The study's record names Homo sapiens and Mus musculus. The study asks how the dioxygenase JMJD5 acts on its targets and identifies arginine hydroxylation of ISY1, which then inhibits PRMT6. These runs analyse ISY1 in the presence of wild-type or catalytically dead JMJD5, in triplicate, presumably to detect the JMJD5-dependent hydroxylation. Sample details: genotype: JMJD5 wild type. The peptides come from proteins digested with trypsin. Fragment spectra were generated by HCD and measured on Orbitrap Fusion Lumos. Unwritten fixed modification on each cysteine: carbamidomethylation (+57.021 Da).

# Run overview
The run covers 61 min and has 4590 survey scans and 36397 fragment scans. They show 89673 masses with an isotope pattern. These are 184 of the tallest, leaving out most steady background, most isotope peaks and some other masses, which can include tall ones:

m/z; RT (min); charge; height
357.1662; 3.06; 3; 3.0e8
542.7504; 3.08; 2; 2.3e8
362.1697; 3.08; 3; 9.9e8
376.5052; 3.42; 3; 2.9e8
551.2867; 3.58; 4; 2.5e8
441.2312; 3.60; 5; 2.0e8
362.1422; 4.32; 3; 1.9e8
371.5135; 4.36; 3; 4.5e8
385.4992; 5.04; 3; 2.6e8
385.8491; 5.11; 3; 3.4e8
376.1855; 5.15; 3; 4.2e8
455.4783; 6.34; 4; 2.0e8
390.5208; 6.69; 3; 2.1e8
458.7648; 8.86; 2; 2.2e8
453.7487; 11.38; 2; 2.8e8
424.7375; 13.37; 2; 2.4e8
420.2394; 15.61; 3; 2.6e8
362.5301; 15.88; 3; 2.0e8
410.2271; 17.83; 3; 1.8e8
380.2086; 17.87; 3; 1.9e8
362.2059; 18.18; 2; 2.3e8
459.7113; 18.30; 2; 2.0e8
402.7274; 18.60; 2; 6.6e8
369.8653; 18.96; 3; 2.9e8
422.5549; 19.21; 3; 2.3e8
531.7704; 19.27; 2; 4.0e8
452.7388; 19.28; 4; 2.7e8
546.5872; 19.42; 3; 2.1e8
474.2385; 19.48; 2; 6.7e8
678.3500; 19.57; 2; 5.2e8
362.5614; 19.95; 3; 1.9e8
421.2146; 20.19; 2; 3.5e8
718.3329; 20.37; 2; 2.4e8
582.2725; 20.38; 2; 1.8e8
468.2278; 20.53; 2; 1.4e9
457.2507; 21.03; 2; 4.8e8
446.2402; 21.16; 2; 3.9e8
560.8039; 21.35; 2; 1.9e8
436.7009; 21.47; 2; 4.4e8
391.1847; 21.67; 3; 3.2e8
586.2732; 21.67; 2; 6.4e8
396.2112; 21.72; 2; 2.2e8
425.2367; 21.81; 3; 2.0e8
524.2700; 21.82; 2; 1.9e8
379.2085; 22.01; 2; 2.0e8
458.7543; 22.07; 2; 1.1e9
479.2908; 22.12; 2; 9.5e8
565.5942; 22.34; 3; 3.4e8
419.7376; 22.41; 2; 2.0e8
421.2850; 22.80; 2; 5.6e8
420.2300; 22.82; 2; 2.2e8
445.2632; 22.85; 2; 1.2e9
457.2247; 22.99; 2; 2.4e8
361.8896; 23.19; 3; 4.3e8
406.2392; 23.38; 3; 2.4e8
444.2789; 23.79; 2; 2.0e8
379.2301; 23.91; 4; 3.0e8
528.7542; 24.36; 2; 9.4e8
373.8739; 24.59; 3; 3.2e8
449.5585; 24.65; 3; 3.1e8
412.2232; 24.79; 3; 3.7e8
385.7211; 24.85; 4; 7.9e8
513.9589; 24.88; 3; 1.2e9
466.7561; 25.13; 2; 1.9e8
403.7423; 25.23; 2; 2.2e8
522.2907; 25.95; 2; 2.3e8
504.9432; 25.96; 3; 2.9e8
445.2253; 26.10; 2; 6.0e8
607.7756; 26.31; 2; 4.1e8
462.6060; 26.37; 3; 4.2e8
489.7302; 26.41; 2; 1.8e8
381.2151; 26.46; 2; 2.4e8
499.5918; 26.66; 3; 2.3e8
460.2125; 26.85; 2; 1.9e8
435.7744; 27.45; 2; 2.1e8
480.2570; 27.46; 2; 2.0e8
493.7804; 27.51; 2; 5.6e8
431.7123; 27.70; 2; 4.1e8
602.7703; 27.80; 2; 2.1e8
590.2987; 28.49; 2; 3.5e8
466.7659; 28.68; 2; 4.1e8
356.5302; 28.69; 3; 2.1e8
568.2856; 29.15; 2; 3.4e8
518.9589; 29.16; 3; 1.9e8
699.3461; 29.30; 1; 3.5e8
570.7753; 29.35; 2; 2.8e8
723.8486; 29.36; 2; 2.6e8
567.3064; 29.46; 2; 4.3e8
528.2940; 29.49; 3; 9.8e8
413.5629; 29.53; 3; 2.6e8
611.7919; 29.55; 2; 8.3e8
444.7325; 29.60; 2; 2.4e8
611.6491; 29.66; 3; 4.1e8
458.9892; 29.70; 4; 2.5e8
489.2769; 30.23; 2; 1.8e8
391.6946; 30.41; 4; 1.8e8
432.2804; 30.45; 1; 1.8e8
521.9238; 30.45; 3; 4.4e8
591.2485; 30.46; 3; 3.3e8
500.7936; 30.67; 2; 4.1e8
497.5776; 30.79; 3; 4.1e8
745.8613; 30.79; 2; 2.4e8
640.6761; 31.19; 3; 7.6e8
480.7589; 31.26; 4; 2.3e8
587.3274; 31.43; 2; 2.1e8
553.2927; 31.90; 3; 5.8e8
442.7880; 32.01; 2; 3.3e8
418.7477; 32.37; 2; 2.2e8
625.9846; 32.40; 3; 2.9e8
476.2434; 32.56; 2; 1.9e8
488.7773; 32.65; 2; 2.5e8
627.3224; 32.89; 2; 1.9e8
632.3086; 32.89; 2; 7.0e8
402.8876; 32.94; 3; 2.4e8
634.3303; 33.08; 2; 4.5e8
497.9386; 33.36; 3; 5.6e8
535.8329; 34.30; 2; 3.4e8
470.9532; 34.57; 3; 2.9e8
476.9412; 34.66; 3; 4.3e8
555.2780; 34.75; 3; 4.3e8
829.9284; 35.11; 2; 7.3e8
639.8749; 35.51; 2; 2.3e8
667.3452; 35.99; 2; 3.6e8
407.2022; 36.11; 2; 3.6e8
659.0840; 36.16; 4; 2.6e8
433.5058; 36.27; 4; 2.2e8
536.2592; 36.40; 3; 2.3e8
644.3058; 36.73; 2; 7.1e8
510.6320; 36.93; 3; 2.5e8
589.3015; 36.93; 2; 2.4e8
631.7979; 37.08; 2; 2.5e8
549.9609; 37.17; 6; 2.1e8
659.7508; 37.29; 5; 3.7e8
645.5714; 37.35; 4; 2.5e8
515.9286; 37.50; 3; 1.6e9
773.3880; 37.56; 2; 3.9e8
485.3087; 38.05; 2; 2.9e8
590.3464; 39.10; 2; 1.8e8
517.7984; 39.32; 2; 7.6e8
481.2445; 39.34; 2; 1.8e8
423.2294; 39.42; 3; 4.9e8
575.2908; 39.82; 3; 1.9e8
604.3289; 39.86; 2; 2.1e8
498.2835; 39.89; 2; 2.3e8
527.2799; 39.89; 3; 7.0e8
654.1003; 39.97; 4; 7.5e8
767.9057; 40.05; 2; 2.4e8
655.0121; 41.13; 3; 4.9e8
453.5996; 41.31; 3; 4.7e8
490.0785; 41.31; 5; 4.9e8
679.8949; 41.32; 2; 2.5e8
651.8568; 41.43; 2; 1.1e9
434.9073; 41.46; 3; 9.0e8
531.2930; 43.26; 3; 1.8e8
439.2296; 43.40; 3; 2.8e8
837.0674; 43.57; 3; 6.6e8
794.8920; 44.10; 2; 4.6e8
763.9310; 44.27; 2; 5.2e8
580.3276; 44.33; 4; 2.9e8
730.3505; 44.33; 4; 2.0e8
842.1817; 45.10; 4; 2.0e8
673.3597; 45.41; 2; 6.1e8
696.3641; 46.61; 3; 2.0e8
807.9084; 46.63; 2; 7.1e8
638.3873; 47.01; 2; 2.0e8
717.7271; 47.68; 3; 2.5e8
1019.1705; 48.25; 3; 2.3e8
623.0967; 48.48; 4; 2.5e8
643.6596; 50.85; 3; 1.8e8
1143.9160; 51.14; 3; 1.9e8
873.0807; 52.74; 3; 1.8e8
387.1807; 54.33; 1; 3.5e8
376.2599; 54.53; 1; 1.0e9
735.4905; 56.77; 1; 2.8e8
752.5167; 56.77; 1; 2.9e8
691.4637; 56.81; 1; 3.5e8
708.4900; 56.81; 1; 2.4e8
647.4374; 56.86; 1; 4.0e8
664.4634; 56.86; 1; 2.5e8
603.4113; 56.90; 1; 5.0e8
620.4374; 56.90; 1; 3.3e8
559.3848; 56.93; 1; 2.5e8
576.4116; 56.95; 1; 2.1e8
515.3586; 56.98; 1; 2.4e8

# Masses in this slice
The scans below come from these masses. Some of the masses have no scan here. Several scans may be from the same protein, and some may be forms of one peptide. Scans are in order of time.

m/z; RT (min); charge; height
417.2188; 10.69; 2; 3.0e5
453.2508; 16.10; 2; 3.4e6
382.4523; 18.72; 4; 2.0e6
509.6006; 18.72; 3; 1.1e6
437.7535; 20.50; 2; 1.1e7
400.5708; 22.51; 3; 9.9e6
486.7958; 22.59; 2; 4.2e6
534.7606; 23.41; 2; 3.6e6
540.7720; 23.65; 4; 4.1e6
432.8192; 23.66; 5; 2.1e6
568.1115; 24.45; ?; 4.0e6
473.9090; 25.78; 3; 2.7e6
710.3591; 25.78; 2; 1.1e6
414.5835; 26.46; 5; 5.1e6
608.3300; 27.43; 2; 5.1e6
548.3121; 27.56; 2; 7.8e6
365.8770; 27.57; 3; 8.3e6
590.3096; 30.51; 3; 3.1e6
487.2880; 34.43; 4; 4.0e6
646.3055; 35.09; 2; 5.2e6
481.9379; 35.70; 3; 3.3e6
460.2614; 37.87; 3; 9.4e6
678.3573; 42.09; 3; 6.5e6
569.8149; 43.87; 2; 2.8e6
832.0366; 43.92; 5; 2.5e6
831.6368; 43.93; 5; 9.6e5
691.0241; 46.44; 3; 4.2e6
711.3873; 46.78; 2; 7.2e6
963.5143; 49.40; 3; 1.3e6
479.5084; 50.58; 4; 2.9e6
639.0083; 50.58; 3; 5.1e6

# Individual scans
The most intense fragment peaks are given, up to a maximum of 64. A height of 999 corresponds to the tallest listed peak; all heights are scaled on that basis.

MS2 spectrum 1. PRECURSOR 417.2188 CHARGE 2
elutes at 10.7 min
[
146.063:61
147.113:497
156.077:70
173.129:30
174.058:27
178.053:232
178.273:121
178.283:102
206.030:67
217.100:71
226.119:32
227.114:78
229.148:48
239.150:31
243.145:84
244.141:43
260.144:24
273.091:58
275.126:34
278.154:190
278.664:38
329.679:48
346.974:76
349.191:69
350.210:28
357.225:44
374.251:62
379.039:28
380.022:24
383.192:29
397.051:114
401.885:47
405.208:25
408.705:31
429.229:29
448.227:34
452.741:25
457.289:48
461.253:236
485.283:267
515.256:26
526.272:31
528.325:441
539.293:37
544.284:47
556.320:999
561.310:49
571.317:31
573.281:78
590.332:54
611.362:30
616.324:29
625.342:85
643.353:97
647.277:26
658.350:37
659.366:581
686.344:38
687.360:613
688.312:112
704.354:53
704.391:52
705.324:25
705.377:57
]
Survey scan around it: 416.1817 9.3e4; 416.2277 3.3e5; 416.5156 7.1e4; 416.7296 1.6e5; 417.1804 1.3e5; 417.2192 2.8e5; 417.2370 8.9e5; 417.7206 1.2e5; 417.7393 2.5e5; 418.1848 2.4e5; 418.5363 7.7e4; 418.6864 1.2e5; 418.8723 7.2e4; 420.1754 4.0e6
Fragment ions:
* 147.11 = y1
* 405.21 = y4
* 561.31 = y5
* 174.06 = b1
* 429.23 = b3
* 573.28 = b5
* 243.15 = y2-H2O
* 544.28 = y5-NH3
* 643.35 = y6-NH3
* 146.06 = a1
* 408.71 = p-NH3^2+
ID: (ac)-MVRSGNK
Conf.: highly likely

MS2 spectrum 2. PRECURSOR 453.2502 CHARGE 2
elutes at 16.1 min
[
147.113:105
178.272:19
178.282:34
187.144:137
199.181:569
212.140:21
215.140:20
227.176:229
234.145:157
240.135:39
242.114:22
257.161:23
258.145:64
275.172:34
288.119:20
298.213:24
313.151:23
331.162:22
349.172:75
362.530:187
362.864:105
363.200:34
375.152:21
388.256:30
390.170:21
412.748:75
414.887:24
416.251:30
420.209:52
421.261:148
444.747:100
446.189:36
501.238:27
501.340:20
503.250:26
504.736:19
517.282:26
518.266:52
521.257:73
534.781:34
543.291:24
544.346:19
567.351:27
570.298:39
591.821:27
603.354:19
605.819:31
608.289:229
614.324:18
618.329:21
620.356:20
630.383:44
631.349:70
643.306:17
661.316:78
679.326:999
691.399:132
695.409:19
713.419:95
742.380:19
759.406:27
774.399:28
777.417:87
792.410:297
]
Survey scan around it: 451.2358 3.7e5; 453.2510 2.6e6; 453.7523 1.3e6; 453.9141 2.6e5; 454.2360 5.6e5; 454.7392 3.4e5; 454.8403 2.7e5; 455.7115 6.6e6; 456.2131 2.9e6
Fragment ions:
* 147.11 = y1
* 234.15 = y2
* 349.17 = y3
* 420.21 = y4
* 521.26 = y5
* 608.29 = y6
* 679.33 = y7
* 792.41 = y8
* 227.18 = b2
* 298.21 = b3
* 331.16 = y3-H2O
* 503.25 = y5-H2O
* 661.32 = y7-H2O
* 774.40 = y8-H2O
* 199.18 = a2
* 288.12 = int. TAD
* 375.15 = int. STAD
ID: ILASTADSK
Conf.: almost certain

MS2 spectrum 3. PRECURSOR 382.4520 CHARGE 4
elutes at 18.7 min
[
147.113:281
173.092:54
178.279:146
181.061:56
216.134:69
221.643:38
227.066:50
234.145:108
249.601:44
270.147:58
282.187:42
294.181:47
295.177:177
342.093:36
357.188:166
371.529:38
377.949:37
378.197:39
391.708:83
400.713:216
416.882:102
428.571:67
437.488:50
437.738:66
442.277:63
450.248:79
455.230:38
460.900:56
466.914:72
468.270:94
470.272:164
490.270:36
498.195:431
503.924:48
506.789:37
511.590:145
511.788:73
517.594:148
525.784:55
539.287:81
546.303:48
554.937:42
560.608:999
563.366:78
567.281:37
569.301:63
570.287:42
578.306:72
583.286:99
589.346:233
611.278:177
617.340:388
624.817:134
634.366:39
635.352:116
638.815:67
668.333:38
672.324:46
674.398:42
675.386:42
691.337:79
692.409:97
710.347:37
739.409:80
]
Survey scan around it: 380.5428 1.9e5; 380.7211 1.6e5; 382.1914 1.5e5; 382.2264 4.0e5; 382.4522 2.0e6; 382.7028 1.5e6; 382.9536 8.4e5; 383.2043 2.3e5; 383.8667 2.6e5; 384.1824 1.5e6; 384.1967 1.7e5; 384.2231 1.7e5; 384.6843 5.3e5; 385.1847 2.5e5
Fragment ions:
* 147.11 = y1
* 234.15 = y2
* 400.71 = y6^2+
* 450.25 = y7^2+
* 506.79 = y8^2+
* 428.57 = y10^3+
* 466.91 = y11^3+
* 460.90 = b11^3+
* 216.13 = y2-H2O
* 391.71 = y6-H2O^2+
* 227.07 = b2-NH3
* 342.09 = b3-NH3
* 498.20 = b4-NH3
* 249.60 = b4-NH3^2+
* 611.28 = b5-NH3
* 710.35 = b6-NH3
* 490.27 = b8-NH3^2+
* 570.29 = b9-NH3^2+
* 638.82 = b10-NH3^2+
* 377.95 = p-H2O^4+
* 378.20 = p-NH3^4+
* 567.28 = int. LRCH
ID: QDDRLVLRCHSK
Conf.: almost certain

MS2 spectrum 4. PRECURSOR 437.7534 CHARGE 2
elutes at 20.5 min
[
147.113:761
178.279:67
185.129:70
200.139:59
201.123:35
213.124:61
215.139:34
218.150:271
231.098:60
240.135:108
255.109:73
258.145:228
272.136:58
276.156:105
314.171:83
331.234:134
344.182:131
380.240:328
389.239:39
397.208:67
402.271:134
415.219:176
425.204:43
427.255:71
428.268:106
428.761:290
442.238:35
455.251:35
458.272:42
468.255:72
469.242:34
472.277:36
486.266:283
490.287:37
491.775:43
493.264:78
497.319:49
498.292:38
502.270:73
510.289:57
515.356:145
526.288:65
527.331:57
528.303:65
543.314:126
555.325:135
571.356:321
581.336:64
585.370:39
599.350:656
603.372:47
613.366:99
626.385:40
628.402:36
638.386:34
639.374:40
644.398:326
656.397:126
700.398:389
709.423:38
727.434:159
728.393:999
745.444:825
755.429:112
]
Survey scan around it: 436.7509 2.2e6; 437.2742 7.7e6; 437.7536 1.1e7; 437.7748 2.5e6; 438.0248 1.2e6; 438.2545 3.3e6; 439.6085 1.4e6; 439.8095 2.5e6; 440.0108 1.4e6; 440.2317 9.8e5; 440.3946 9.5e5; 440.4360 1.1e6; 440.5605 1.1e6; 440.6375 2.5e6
Fragment ions:
* 147.11 = y1
* 276.16 = y2
* 389.24 = y3
* 490.29 = y4
* 603.37 = y5
* 380.24 = y6^2+
* 272.14 = b2
* 486.27 = b4
* 599.35 = b5
* 728.39 = b6
* 258.15 = y2-H2O
* 472.28 = y4-H2O
* 255.11 = b2-NH3
* 468.26 = b4-H2O
* 469.24 = b4-NH3
* 581.34 = b5-H2O
* 458.27 = a4
* 571.36 = a5
* 700.40 = a6
* 215.14 = int. LT
* 344.18 = int. TLE
ID: DRLTLEK
Conf.: almost certain
Probably mixed in: KTELALAK (2+), giving y2 218.15, y3 331.23, y4 402.27, y5 515.36, b5 543.31, y6 644.40, b6 656.40, b7 727.43, y7 745.44

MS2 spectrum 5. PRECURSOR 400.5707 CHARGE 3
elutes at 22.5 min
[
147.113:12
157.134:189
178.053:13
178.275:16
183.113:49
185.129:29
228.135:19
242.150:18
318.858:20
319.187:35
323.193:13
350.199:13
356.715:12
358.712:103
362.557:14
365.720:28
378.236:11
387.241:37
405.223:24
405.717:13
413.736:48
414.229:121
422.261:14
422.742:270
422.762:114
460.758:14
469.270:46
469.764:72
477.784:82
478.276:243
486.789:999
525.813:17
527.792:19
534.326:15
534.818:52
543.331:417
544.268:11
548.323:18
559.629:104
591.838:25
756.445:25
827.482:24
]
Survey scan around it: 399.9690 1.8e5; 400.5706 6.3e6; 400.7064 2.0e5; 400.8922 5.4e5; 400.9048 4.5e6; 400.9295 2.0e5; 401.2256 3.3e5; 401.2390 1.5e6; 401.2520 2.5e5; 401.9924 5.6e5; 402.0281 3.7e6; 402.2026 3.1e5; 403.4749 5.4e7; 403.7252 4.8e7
Fragment ions:
* 358.71 = y6^2+
* 422.74 = y7^2+
* 486.79 = y8^2+
* 543.33 = y9^2+
* 362.56 = y9^3+
* 228.14 = b3
* 350.20 = y6-NH3^2+
* 413.74 = y7-H2O^2+
* 414.23 = y7-NH3^2+
* 477.78 = y8-H2O^2+
* 478.28 = y8-NH3^2+
* 534.33 = y9-H2O^2+
* 534.82 = y9-NH3^2+
* 242.15 = int. QL
ID: GGLKQLSARNR
Conf.: more likely than not

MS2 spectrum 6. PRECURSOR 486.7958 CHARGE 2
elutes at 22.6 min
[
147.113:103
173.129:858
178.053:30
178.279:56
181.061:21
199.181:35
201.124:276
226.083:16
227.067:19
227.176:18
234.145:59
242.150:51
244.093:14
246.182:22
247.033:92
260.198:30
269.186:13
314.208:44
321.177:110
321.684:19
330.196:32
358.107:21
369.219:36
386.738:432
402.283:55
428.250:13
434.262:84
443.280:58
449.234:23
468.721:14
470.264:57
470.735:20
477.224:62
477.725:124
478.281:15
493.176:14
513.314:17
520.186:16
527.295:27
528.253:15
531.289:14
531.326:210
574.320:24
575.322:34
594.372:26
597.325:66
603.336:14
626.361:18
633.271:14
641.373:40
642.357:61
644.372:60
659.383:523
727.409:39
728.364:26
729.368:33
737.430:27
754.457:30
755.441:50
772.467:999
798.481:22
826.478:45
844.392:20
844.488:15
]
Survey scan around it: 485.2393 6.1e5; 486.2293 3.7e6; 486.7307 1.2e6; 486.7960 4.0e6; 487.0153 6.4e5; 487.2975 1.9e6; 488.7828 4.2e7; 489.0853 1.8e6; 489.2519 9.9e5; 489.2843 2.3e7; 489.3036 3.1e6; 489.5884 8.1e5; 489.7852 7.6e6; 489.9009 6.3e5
Fragment ions:
* 147.11 = y1
* 246.18 = y2
* 402.28 = y3
* 531.33 = y4
* 659.38 = y5
* 330.20 = y5^2+
* 772.47 = y6
* 386.74 = y6^2+
* 443.28 = y7^2+
* 201.12 = b2
* 314.21 = b3
* 727.41 = b6
* 826.48 = b7
* 513.31 = y4-H2O
* 641.37 = y5-H2O
* 642.36 = y5-NH3
* 321.68 = y5-NH3^2+
* 754.46 = y6-H2O
* 755.44 = y6-NH3
* 173.13 = a2
* 798.48 = a7
* 478.28 = p-NH3^2+
* 199.18 = int. IL-CO
* 227.18 = int. IL
* 242.15 = int. LQ
* 527.30 = int. LQER
ID: SILQERVK
Conf.: almost certain
Probably mixed in: QDMYLSSK (2+), giving y2 234.15, b2 244.09, y3 321.18, y4 434.26, y5 597.33, y6 728.36

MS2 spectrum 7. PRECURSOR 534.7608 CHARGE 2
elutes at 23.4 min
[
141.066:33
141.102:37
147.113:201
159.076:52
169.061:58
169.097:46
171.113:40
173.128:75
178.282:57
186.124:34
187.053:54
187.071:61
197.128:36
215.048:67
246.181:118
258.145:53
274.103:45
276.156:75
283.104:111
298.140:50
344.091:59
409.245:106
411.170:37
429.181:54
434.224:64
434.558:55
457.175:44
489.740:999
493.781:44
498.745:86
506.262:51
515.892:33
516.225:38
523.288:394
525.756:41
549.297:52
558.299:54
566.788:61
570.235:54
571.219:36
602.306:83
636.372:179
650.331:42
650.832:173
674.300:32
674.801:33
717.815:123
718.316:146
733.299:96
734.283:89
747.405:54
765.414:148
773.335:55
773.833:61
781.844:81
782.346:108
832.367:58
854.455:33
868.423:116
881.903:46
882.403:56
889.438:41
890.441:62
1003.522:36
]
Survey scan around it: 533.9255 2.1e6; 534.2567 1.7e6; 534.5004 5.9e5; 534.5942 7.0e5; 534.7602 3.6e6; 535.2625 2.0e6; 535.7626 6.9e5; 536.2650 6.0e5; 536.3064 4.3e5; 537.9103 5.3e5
Fragment ions:
* 147.11 = y1
* 246.18 = y2
* 409.25 = y3
* 868.42 = y7
* 525.76 = p-H2O^2+
ID: AECNKGYVK
Conf.: highly likely

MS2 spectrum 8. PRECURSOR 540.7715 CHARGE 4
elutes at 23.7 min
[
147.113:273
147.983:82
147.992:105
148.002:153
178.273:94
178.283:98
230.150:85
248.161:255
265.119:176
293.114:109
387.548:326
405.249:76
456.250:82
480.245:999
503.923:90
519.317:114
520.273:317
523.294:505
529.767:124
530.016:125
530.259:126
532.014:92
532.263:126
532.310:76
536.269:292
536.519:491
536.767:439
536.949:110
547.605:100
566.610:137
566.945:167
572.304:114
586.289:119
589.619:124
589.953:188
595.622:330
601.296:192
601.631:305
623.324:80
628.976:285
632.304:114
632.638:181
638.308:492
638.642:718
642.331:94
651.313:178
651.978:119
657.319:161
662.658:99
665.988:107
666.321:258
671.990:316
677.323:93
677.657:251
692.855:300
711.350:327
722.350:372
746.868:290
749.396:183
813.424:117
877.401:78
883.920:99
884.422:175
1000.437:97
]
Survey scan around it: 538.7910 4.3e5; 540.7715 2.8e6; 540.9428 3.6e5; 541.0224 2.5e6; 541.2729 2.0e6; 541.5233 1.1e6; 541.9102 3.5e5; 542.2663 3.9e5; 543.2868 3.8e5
Fragment ions:
* 147.11 = y1
* 248.16 = y2
* 520.27 = y5
* 651.31 = y6
* 722.35 = y7
* 1000.44 = y9
* 387.55 = b10^3+
* 480.25 = b12^3+
* 503.92 = b13^3+
* 547.61 = b14^3+
* 566.61 = b15^3+
* 595.62 = b16^3+
* 638.31 = b17^3+
* 671.99 = b18^3+
* 230.15 = y2-H2O
* 572.30 = b10-NH3^2+
* 711.35 = b12-NH3^2+
* 746.87 = b13-NH3^2+
* 883.92 = b16-H2O^2+
* 884.42 = b16-NH3^2+
* 536.27 = p-H2O^4+
* 536.52 = p-NH3^4+
* 536.77 = p-NH3^4+ 13C
* 566.95 = b15^3+ 13C
* 638.64 = b17^3+ 13C
ID: LGRSFTRARDYDAMGSQTK
Conf.: almost certain

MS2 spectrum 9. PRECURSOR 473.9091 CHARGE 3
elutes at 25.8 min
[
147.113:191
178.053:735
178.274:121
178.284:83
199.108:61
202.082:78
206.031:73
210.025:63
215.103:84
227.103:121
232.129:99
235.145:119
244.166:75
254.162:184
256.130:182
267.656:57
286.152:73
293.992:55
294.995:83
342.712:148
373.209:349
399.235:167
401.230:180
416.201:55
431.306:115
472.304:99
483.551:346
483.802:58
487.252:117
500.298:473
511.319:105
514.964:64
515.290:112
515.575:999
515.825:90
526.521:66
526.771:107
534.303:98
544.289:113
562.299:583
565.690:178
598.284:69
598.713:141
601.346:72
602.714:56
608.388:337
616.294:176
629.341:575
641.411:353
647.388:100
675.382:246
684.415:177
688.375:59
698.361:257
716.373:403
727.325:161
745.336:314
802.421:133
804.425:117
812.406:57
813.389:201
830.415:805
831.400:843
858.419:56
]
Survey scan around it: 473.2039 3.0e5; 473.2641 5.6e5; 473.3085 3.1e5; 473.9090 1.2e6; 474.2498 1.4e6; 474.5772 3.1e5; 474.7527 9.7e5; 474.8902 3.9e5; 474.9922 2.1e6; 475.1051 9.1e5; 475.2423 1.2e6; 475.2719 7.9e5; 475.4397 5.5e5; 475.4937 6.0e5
Fragment ions:
* 147.11 = y1
* 373.21 = y3
* 487.25 = y4
* 616.29 = y5
* 745.34 = y6
* 858.42 = y7
* 286.15 = b2
* 399.24 = b3
* 562.30 = b4
* 675.38 = b5
* 804.43 = b6
* 598.28 = y5-H2O
* 727.33 = y6-H2O
* 544.29 = b4-H2O
* 534.30 = a4
* 647.39 = a5
ID: ERIYLEENPEK
Conf.: almost certain

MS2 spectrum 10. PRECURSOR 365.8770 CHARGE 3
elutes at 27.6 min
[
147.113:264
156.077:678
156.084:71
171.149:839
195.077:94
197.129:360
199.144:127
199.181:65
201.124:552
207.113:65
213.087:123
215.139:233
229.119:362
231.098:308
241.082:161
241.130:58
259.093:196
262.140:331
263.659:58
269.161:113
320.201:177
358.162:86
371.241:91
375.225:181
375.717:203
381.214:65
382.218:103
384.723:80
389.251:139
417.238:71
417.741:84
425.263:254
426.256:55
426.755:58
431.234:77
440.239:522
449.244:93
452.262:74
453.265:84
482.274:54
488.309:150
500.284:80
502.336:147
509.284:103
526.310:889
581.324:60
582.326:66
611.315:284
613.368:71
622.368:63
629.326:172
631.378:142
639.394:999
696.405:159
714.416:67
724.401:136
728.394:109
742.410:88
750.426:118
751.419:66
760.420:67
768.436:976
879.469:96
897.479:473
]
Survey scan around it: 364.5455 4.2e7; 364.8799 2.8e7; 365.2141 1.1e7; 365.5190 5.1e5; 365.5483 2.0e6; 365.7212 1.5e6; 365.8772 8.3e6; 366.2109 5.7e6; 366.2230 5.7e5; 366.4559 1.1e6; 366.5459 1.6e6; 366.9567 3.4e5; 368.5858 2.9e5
Fragment ions:
* 156.08 = y1
* 269.16 = y2
* 425.26 = y3
* 526.31 = y4
* 263.66 = y4^2+
* 639.39 = y5
* 320.20 = y5^2+
* 768.44 = y6
* 384.72 = y6^2+
* 897.48 = y7
* 449.24 = y7^2+
* 199.14 = b2
* 509.28 = y4-NH3
* 622.37 = y5-NH3
* 750.43 = y6-H2O
* 375.72 = y6-H2O^2+
* 879.47 = y7-H2O
* 440.24 = y7-H2O^2+
* 171.15 = a2
* 197.13 = int. LT-H2O
* 201.12 = int. VE-CO
* 215.14 = int. LT
* 229.12 = int. VE
* 231.10 = int. EE-CO
* 241.08 = int. EE-H2O
* 259.09 = int. EE
* 358.16 = int. VEE
* 371.24 = int. LTR
* 500.28 = int. ELTR
ID: VVEELTRIH
Conf.: almost certain

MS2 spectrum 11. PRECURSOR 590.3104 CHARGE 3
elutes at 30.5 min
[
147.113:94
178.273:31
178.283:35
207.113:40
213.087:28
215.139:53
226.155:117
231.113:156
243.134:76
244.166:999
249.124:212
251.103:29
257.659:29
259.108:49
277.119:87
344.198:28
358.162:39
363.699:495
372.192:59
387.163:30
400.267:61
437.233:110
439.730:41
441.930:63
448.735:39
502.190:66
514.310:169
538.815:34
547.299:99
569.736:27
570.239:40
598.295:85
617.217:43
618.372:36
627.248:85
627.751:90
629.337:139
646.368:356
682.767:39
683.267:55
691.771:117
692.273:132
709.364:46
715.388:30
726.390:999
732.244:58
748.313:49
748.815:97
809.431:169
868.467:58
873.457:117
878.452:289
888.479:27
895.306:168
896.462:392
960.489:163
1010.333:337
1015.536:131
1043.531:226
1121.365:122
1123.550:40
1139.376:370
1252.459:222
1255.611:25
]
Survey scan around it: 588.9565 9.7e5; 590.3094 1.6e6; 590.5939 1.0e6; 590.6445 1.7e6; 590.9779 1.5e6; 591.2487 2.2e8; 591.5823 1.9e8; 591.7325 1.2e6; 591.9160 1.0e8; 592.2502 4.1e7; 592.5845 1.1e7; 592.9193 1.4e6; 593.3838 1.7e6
Fragment ions:
* 147.11 = y1
* 400.27 = y3
* 514.31 = y4
* 257.66 = y4^2+
* 629.34 = y5
* 726.39 = y6
* 363.70 = y6^2+
* 873.46 = y7
* 437.23 = y7^2+
* 960.49 = y8
* 1123.55 = y9
* 547.30 = b4
* 646.37 = b5
* 809.43 = b6
* 896.46 = b7
* 448.74 = b7^2+
* 1043.53 = b8
* 1255.61 = b10
* 709.36 = y6-NH3
* 878.45 = b7-H2O
* 439.73 = b7-H2O^2+
* 618.37 = a5
* 868.47 = a7
* 1015.54 = a8
* 213.09 = int. PD
* 251.10 = int. YS
ID: NRIYVYSFPDNPRK
Conf.: almost certain

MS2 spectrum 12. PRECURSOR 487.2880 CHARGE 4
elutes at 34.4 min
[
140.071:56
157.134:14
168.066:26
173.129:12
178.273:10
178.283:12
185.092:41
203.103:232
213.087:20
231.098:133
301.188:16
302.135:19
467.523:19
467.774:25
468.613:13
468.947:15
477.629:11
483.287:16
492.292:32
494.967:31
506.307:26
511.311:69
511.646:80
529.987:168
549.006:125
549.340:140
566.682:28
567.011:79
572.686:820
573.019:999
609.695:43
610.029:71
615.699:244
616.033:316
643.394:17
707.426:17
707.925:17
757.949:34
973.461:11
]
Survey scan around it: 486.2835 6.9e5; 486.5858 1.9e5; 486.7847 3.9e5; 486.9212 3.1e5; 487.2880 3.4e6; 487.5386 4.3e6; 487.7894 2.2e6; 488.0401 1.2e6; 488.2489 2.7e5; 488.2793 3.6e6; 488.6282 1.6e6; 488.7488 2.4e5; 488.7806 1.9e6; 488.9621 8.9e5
Fragment ions:
* 477.63 = y12^3+
* 511.31 = y13^3+
* 549.01 = y14^3+
* 572.69 = y15^3+
* 615.70 = y16^3+
* 231.10 = b2
* 302.14 = b3
* 643.39 = y11-NH3^2+
* 707.43 = y12-NH3^2+
* 757.95 = y13-NH3^2+
* 213.09 = b2-H2O
* 203.10 = a2
* 511.65 = y13^3+ 13C
* 549.34 = y14^3+ 13C
* 573.02 = y15^3+ 13C
* 616.03 = y16^3+ 13C
* 707.93 = y12-NH3^2+ 13C
ID: TEALTQAFRRSIGVRIK
Conf.: more likely than not

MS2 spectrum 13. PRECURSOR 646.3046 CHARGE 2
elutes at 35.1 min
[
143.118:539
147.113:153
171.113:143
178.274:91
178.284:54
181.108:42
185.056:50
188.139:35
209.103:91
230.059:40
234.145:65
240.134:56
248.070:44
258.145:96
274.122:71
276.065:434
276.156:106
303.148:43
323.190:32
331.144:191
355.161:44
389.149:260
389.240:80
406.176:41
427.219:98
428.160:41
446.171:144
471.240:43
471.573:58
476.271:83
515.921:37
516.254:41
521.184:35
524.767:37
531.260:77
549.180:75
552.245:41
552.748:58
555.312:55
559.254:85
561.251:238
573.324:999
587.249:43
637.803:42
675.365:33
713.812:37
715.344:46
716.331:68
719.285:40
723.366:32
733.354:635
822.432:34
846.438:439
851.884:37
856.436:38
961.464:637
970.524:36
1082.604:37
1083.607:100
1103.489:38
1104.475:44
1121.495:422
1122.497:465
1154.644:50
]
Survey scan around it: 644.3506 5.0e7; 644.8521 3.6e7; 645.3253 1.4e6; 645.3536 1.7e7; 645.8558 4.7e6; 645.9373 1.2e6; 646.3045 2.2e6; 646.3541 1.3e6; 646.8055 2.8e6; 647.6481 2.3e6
Fragment ions:
* 147.11 = y1
* 276.16 = y2
* 389.24 = y3
* 476.27 = y4
* 573.32 = y5
* 733.35 = y6
* 846.44 = y7
* 961.46 = y8
* 1121.50 = y9
* 561.25 = y9^2+
* 171.11 = b2
* 331.14 = b3
* 446.17 = b4
* 559.25 = b5
* 719.29 = b6
* 258.15 = y2-H2O
* 555.31 = y5-H2O
* 715.34 = y6-H2O
* 716.33 = y6-NH3
* 1103.49 = y9-H2O
* 1104.48 = y9-NH3
* 552.25 = y9-H2O^2+
* 428.16 = b4-H2O
* 143.12 = a2
* 303.15 = a3
* 531.26 = a5
* 248.07 = int. CD-CO
* 274.12 = int. LC
* 276.07 = int. CD
* 389.15 = int. LCD
* 427.22 = int. PSLE
* 549.18 = int. CDLC
* 1122.50 = y9 13C
ID: GLCDLCPSLEK
Conf.: almost certain

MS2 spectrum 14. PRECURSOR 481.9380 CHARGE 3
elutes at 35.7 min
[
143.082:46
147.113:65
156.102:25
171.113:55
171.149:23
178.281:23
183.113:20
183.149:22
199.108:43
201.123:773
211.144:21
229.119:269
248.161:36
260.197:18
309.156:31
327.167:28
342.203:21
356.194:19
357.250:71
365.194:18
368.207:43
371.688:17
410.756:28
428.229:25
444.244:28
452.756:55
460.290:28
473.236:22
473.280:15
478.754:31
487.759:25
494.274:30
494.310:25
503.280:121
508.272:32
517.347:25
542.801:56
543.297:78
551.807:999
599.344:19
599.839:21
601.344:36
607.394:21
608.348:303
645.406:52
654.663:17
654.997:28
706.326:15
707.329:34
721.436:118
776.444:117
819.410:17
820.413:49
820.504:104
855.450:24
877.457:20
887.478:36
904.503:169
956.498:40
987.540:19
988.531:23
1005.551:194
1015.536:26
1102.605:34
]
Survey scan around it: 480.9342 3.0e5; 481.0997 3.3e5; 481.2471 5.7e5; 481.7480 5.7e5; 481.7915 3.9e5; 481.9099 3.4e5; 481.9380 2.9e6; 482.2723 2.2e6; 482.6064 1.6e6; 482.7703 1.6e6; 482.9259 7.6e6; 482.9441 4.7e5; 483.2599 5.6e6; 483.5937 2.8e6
Fragment ions:
* 147.11 = y1
* 248.16 = y2
* 517.35 = y4
* 645.41 = y5
* 776.44 = y6
* 904.50 = y7
* 452.76 = y7^2+
* 1005.55 = y8
* 503.28 = y8^2+
* 1102.61 = y9
* 551.81 = y9^2+
* 368.21 = y9^3+
* 608.35 = y10^2+
* 229.12 = b2
* 342.20 = b3
* 887.48 = y7-NH3
* 444.24 = y7-NH3^2+
* 987.54 = y8-H2O
* 988.53 = y8-NH3
* 494.27 = y8-H2O^2+
* 542.80 = y9-H2O^2+
* 543.30 = y9-NH3^2+
* 599.34 = y10-H2O^2+
* 599.84 = y10-NH3^2+
* 201.12 = a2
* 171.11 = int. PT-CO
* 183.15 = int. IP-CO
* 199.11 = int. PT
* 211.14 = int. IP
* 309.16 = int. PTQ-H2O
* 327.17 = int. PTQ
ID: DIIPTQMQRLTK
Conf.: almost certain

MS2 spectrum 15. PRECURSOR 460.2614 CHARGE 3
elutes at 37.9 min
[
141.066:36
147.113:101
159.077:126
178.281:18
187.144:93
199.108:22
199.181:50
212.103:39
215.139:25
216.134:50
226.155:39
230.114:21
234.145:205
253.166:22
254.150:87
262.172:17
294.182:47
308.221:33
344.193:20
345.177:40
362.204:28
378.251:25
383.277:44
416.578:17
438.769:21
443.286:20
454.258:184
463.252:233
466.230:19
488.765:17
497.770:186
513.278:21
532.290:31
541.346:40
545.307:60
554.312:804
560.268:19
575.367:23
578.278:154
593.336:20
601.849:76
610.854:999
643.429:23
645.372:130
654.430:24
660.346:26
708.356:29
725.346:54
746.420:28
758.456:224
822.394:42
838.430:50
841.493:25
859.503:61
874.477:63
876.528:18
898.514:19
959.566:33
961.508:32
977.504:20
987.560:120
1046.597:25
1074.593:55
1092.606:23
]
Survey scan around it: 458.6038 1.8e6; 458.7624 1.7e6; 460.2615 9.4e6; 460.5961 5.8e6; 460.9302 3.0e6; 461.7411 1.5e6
Fragment ions:
* 147.11 = y1
* 234.15 = y2
* 362.20 = y3
* 463.25 = y4
* 578.28 = y5
* 725.35 = y6
* 838.43 = y7
* 497.77 = y8^2+
* 554.31 = y9^2+
* 610.85 = y10^2+
* 159.08 = b2
* 541.35 = b5
* 654.43 = b6
* 216.13 = y2-H2O
* 344.19 = y3-H2O
* 345.18 = y3-NH3
* 560.27 = y5-H2O
* 977.50 = y8-NH3
* 488.77 = y8-H2O^2+
* 545.31 = y9-H2O^2+
* 601.85 = y10-H2O^2+
* 141.07 = b2-H2O
* 254.15 = b3-H2O
* 262.17 = b5-H2O^2+
* 898.51 = b8-H2O
* 454.26 = p-H2O^3+
* 187.14 = int. TL-CO
* 212.10 = int. TQ-H2O
* 215.14 = int. TL
* 230.11 = int. TQ
* 383.28 = int. LIR
* 532.29 = int. RLFD
ID: GTLIRLFDTQSK
Conf.: almost certain

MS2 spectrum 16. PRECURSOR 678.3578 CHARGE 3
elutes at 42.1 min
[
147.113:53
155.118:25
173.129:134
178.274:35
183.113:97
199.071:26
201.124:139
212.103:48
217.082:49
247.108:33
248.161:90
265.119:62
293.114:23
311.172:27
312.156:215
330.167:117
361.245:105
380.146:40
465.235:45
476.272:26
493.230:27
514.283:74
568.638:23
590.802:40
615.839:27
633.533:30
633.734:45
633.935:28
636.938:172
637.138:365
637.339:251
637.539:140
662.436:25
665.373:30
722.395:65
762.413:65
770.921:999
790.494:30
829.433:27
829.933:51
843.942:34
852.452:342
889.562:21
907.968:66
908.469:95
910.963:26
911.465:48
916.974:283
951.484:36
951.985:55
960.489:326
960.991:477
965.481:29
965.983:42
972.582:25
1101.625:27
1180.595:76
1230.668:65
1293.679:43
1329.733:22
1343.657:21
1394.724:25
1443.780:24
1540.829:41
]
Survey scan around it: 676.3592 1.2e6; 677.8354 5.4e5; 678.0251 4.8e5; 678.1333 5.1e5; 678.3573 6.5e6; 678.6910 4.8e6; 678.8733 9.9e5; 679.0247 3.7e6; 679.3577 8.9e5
Fragment ions:
* 147.11 = y1
* 248.16 = y2
* 361.25 = y3
* 476.27 = y4
* 972.58 = y8
* 1101.63 = y9
* 1230.67 = y10
* 615.84 = y10^2+
* 1329.73 = y11
* 665.37 = y11^2+
* 1443.78 = y12
* 722.40 = y12^2+
* 1540.83 = y13
* 770.92 = y13^2+
* 852.45 = y14^2+
* 568.64 = y14^3+
* 916.97 = y15^2+
* 960.49 = y16^2+
* 201.12 = b2
* 330.17 = b3
* 493.23 = b4
* 762.41 = y13-NH3^2+
* 843.94 = y14-NH3^2+
* 907.97 = y15-H2O^2+
* 908.47 = y15-NH3^2+
* 951.48 = y16-H2O^2+
* 951.99 = y16-NH3^2+
* 183.11 = b2-H2O
* 312.16 = b3-H2O
* 173.13 = a2
* 465.24 = a4
* 199.07 = int. SE-H2O
* 212.10 = int. PN
* 217.08 = int. SE
* 265.12 = int. EY-CO
* 293.11 = int. EY
* 311.17 = int. PNV
* 380.15 = int. SEY
* 960.99 = y16^2+ 13C
ID: LSEYPNVEELRNLDLTK
Conf.: almost certain

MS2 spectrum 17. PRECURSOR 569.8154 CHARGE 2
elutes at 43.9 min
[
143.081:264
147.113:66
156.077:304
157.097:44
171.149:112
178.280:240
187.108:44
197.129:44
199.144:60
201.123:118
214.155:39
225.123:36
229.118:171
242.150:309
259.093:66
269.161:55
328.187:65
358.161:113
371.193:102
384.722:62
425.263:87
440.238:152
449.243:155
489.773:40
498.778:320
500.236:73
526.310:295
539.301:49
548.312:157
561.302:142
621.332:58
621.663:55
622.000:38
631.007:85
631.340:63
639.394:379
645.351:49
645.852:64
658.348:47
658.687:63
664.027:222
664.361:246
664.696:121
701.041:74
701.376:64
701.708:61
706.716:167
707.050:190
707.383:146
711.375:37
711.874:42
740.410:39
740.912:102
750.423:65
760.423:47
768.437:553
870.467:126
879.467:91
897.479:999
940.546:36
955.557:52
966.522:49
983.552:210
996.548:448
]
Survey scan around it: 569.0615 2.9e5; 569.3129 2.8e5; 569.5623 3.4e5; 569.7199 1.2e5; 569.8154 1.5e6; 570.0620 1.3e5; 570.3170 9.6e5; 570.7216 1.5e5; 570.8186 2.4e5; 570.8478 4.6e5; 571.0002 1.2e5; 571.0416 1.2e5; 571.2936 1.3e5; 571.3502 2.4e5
Compared with scan 10, this peptide measures about 43.01 Da heavier. Recurring here: that scan's y2, y3, y4, y5, y6, y6^2+, y7 and y7^2+. Shifted by that mass: scan 10's b2 to 242.15.
Fragment ions:
* 156.08 = y1
* 269.16 = y2
* 425.26 = y3
* 526.31 = y4
* 639.39 = y5
* 768.44 = y6
* 384.72 = y6^2+
* 897.48 = y7
* 449.24 = y7^2+
* 996.55 = y8
* 498.78 = y8^2+
* 143.08 = b1
* 242.15 = b2
* 371.19 = b3
* 500.24 = b4
* 870.47 = b7
* 983.55 = b8
* 750.42 = y6-H2O
* 879.47 = y7-H2O
* 440.24 = y7-H2O^2+
* 489.77 = y8-H2O^2+
* 966.52 = b8-NH3
* 214.16 = a2
* 955.56 = a8
* 561.30 = p-NH3^2+
* 201.12 = int. VE-CO
* 229.12 = int. VE
* 259.09 = int. EE
* 358.16 = int. VEE
ID: (carb)-VVEELTRIH
Conf.: more likely than not

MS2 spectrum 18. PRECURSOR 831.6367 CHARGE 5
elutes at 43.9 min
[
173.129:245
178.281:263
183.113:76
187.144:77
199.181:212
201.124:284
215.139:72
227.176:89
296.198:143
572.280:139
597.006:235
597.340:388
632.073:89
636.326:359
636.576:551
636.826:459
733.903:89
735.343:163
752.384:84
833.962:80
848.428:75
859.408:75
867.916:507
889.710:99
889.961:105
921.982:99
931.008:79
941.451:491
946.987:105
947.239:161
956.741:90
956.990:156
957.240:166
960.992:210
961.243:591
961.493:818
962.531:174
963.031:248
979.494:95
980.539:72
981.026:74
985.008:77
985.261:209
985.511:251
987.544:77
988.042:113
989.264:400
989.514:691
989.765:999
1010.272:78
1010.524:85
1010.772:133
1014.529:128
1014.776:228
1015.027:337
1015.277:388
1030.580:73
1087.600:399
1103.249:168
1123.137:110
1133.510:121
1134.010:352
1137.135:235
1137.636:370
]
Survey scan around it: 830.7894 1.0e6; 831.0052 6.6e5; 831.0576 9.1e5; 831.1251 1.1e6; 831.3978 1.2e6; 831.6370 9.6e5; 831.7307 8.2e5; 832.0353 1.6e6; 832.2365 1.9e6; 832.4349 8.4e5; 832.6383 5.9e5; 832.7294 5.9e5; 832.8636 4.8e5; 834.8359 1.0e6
Fragment ions:
* 572.28 = y5
* 735.34 = y6
* 848.43 = y7
* 752.38 = y13^2+
* 867.92 = y15^2+
* 941.45 = y16^2+
* 201.12 = b2
* 1030.58 = b19^2+
* 1087.60 = b20^2+
* 1137.14 = b21^2+
* 859.41 = y15-NH3^2+
* 183.11 = b2-H2O
* 296.20 = b3-H2O
* 173.13 = a2
* 1137.64 = b21^2+ 13C
ID: VTLGTQPTVLRTFRSLSTTNVFACSDRPTVIYSSNHK
Conf.: highly likely

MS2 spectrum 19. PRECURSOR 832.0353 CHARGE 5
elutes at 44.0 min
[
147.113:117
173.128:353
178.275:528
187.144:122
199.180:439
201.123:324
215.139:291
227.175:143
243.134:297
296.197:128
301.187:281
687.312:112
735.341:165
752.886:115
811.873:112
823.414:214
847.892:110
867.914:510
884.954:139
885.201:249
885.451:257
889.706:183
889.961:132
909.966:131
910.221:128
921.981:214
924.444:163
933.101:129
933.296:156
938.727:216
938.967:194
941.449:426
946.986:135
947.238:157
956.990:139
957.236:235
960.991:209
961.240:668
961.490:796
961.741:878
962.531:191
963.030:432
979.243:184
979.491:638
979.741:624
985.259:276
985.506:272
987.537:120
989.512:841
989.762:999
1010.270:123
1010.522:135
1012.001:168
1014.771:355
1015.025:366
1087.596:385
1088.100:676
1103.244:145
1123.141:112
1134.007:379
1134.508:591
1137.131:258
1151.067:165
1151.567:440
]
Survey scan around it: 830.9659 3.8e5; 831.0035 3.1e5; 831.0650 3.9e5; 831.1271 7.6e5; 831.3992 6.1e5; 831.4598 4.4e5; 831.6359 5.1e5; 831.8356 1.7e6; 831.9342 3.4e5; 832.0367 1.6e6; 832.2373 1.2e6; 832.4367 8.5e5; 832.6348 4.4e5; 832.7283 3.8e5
Fragment ions:
* 147.11 = y1
* 735.34 = y6
* 867.91 = y15^2+
* 941.45 = y16^2+
* 201.12 = b2
* 1087.60 = b20^2+
* 1137.13 = b21^2+
* 296.20 = b3-H2O
* 173.13 = a2
* 1088.10 = b20^2+ 13C
ID: VTLGTQPTVLRTFRSLSTTNVFACSDRPTVIYSSNHK with an M+2 precursor
Conf.: about even

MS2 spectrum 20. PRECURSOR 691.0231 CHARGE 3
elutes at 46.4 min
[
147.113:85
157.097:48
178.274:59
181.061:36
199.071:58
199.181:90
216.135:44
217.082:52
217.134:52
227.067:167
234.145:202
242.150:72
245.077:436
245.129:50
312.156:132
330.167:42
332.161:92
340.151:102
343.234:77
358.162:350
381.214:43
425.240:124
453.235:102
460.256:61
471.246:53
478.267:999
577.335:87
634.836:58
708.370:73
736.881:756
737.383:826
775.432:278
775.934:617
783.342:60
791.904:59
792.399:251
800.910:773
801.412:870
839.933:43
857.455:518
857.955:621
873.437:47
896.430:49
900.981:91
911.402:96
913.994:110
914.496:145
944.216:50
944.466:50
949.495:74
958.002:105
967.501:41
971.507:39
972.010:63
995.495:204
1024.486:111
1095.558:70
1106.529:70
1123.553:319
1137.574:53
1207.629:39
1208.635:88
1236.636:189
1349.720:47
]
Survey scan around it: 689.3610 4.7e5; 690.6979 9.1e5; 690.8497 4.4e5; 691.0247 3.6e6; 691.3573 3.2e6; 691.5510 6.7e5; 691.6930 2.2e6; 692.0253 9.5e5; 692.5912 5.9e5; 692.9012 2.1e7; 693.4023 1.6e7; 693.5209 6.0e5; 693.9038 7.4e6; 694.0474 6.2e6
Fragment ions:
* 147.11 = y1
* 234.15 = y2
* 381.21 = y3
* 478.27 = y4
* 577.34 = y5
* 949.50 = y9
* 634.84 = y11^2+
* 708.37 = y12^2+
* 736.88 = y13^2+
* 800.91 = y14^2+
* 857.46 = y15^2+
* 913.99 = y16^2+
* 971.51 = y17^2+
* 245.08 = b2
* 358.16 = b3
* 471.25 = b4
* 216.14 = y2-H2O
* 460.26 = y4-H2O
* 791.90 = y14-H2O^2+
* 792.40 = y14-NH3^2+
* 227.07 = b2-H2O
* 340.15 = b3-H2O
* 453.24 = b4-H2O
* 217.08 = a2
* 330.17 = a3
* 217.13 = int. PF-CO
* 242.15 = int. IQ
* 245.13 = int. PF
* 332.16 = int. PFS
* 425.24 = int. DIVP
* 737.38 = y13^2+ 13C
* 801.41 = y14^2+ 13C
* 857.96 = y15^2+ 13C
* 914.50 = y16^2+ 13C
* 972.01 = y17^2+ 13C
ID: EDIIQGFRYGSDIVPFSK
Conf.: almost certain

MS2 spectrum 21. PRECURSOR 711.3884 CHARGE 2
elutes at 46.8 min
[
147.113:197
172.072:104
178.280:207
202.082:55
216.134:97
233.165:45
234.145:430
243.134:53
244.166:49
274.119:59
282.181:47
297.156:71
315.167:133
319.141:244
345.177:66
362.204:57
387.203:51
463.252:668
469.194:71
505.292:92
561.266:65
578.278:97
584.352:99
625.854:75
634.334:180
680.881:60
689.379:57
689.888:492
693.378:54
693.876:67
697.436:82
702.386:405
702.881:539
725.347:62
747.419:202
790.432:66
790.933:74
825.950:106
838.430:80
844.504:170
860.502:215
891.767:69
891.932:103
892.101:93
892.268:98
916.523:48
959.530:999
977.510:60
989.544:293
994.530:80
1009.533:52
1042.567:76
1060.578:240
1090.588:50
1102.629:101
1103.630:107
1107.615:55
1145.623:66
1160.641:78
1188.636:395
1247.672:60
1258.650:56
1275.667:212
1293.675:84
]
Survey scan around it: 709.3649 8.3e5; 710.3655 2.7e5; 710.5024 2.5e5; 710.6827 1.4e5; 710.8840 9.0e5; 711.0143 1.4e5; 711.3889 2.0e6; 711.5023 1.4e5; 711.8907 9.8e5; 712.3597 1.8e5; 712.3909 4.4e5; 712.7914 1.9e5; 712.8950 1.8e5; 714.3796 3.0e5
Against scan 15, the neutral mass is about 43.00 Da heavier. Recurring here: scan 15's y1, y2, y3, y4, y5, y6 and y7. Moved by the same mass: that scan's b2 to 202.08, b5 to 584.35, b6 to 697.44.
Fragment ions:
* 147.11 = y1
* 234.15 = y2
* 362.20 = y3
* 463.25 = y4
* 578.28 = y5
* 725.35 = y6
* 838.43 = y7
* 994.53 = y8
* 1107.62 = y9
* 202.08 = b2
* 315.17 = b3
* 584.35 = b5
* 697.44 = b6
* 844.50 = b7
* 959.53 = b8
* 1060.58 = b9
* 1188.64 = b10
* 1275.67 = b11
* 216.13 = y2-H2O
* 345.18 = y3-NH3
* 977.51 = y8-NH3
* 1090.59 = y9-NH3
* 297.16 = b3-H2O
* 1042.57 = b9-H2O
* 1258.65 = b11-NH3
* 1160.64 = a10
* 1247.67 = a11
* 702.39 = p-H2O^2+
* 702.88 = p-NH3^2+
ID: (carb)-GTLIRLFDTQSK
Conf.: highly likely

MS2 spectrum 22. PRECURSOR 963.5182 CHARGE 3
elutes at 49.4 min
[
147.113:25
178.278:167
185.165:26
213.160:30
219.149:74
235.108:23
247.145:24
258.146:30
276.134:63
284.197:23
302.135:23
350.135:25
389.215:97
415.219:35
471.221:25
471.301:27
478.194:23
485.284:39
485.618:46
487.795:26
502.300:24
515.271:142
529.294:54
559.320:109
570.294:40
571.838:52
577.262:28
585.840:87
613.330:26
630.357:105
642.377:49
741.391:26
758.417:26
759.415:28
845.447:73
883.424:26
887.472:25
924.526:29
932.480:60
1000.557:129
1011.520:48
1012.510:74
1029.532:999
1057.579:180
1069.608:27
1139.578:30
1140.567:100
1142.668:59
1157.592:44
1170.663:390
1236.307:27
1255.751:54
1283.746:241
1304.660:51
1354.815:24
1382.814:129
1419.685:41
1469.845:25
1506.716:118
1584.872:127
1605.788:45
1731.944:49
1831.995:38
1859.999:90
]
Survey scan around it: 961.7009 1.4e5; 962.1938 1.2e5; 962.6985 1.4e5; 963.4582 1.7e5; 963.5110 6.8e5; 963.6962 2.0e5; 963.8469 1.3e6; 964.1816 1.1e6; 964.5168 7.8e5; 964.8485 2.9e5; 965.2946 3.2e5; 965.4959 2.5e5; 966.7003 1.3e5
Fragment ions:
* 147.11 = y1
* 389.22 = y3
* 502.30 = y4
* 559.32 = y5
* 630.36 = y6
* 758.42 = y7
* 845.45 = y8
* 932.48 = y9
* 1029.53 = y10
* 515.27 = y10^2+
* 1157.59 = y11
* 1304.66 = y12
* 1419.69 = y13
* 1506.72 = y14
* 1605.79 = y15
* 247.15 = b2
* 759.42 = b6
* 887.47 = b7
* 1000.56 = b8
* 1057.58 = b9
* 529.29 = b9^2+
* 1170.66 = b10
* 585.84 = b10^2+
* 1283.75 = b11
* 642.38 = b11^2+
* 1382.81 = b12
* 1469.85 = b13
* 1584.87 = b14
* 1731.94 = b15
* 1860.00 = b16
* 258.15 = y2-NH3
* 613.33 = y6-NH3
* 1011.52 = y10-H2O
* 1012.51 = y10-NH3
* 1139.58 = y11-H2O
* 1140.57 = y11-NH3
* 570.29 = y11-H2O^2+
* 219.15 = a2
* 1142.67 = a10
* 1255.75 = a11
* 1354.82 = a12
* 1832.00 = a16
* 185.17 = int. IV-CO
* 213.16 = int. IV
* 276.13 = int. FQ
* 284.20 = int. LGI
* 302.14 = int. VSD
* 350.14 = int. SDF
* 415.22 = int. IVSD
* 471.22 = int. PSSQA
* 478.19 = int. SDFQ
ID: FVENIRQLGIIVSDFQPSSQAGLNQK
Conf.: almost certain

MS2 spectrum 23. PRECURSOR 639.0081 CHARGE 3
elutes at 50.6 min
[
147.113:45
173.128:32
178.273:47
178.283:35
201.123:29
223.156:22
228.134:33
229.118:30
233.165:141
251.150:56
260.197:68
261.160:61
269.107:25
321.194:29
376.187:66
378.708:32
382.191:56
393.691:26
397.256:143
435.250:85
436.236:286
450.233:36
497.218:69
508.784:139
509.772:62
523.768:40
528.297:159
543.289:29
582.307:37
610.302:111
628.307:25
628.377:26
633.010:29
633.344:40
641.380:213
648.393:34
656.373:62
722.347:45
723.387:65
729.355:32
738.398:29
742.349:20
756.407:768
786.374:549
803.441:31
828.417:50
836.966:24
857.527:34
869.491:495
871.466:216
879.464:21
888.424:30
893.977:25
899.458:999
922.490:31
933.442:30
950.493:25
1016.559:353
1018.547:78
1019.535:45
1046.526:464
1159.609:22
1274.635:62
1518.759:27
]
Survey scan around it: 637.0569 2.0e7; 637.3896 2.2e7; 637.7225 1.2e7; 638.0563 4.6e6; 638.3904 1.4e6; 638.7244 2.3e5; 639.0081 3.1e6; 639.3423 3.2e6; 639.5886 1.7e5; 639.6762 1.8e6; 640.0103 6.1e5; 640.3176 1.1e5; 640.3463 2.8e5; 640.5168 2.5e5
Fragment ions:
* 147.11 = y1
* 260.20 = y2
* 397.26 = y3
* 528.30 = y4
* 641.38 = y5
* 321.19 = y5^2+
* 756.41 = y6
* 378.71 = y6^2+
* 869.49 = y7
* 435.25 = y7^2+
* 1016.56 = y8
* 508.78 = y8^2+
* 893.98 = y15^2+
* 922.49 = y16^2+
* 628.31 = b6
* 729.36 = b7
* 786.37 = b8
* 393.69 = b8^2+
* 899.46 = b9
* 450.23 = b9^2+
* 1046.53 = b10
* 523.77 = b10^2+
* 1159.61 = b11
* 1274.64 = b12
* 1518.76 = b14
* 828.42 = b15^2+
* 738.40 = y6-H2O
* 871.47 = a9
* 633.01 = p-H2O^3+
* 201.12 = int. DL-CO
* 223.16 = int. HL-CO
* 229.12 = int. DL
* 233.17 = int. IF-CO
* 251.15 = int. HL
* 261.16 = int. IF
* 269.11 = int. MH
* 376.19 = int. FLD
* 382.19 = int. LMH
* 497.22 = int. DLMH
* 633.34 = p-H2O^3+ 13C
ID: AGDLRDTGIFLDLMHLK
Conf.: almost certain

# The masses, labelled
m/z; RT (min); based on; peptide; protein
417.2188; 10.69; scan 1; (ac)-MVRSGNK; XRCC5
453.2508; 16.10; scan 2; ILASTADSK; ARHGEF12
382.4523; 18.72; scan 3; QDDRLVLRCHSK; ARHGEF12
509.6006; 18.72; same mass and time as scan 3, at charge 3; QDDRLVLRCHSK; ARHGEF12
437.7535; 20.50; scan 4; DRLTLEK; ARHGEF12
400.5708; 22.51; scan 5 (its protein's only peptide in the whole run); GGLKQLSARNR (uncertain); DDX54, if the peptide is right (rests on one peptide)
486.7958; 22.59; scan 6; SILQERVK; XRCC5
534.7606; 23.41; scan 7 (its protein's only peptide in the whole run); AECNKGYVK; APTX (rests on one peptide)
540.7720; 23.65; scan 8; LGRSFTRARDYDAMGSQTK; RUVBL2
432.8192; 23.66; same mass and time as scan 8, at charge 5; LGRSFTRARDYDAMGSQTK; RUVBL2
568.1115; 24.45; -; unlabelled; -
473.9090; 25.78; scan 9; ERIYLEENPEK; ARHGEF12
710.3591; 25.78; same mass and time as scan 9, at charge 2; ERIYLEENPEK; ARHGEF12
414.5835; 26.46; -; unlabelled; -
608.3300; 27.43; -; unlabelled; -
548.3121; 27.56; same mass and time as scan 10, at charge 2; VVEELTRIH; DDB1
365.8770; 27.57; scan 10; VVEELTRIH; DDB1
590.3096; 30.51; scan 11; NRIYVYSFPDNPRK; WDR45
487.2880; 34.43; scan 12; TEALTQAFRRSIGVRIK (uncertain); RUVBL2, if the peptide is right
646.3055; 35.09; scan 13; GLCDLCPSLEK; WDR45
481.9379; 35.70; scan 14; DIIPTQMQRLTK; ARHGEF12
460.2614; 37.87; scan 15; GTLIRLFDTQSK; WDR45
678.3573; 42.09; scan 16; LSEYPNVEELRNLDLTK; ARHGEF12
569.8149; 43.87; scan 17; (carb)-VVEELTRIH (uncertain); DDB1, if the peptide is right
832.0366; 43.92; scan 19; VTLGTQPTVLRTFRSLSTTNVFACSDRPTVIYSSNHK with an M+2 precursor (uncertain); DDB1, if the peptide is right
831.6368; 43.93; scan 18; VTLGTQPTVLRTFRSLSTTNVFACSDRPTVIYSSNHK; DDB1
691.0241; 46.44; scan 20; EDIIQGFRYGSDIVPFSK; XRCC5
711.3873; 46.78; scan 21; (carb)-GTLIRLFDTQSK; WDR45
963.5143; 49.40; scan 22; FVENIRQLGIIVSDFQPSSQAGLNQK; MED10
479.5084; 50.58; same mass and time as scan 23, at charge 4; AGDLRDTGIFLDLMHLK; XRCC6
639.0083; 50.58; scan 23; AGDLRDTGIFLDLMHLK; XRCC6

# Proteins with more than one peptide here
- Scans 1, 6 and 20: 3 peptides of X-ray repair cross-complementing protein 5 (XRCC5, P13010). These scans cover residues 1-7, 266-273 and 308-325 of its 732 residues.
- Scans 2, 3, 4, 9, 14 and 16: 6 peptides of Rho guanine nucleotide exchange factor 12 (ARHGEF12, Q9NZN5). These scans cover residues 316-326, 508-514, 928-939, 1001-1017 and 1053-1073 of its 1544 residues.
- Scans 10 and 18: 2 peptides of DNA damage-binding protein 1 (DDB1, Q16531). These scans cover residues 629-665 and 1132-1140 of its 1140 residues. Scans 17 and 19 may belong here too.
- Scans 11, 13, 15 and 21: 3 peptides of WD repeat domain phosphoinositide-interacting protein 4 (WDR45, Q9Y484). These scans cover residues 121-134, 146-156 and 214-225 of its 360 residues.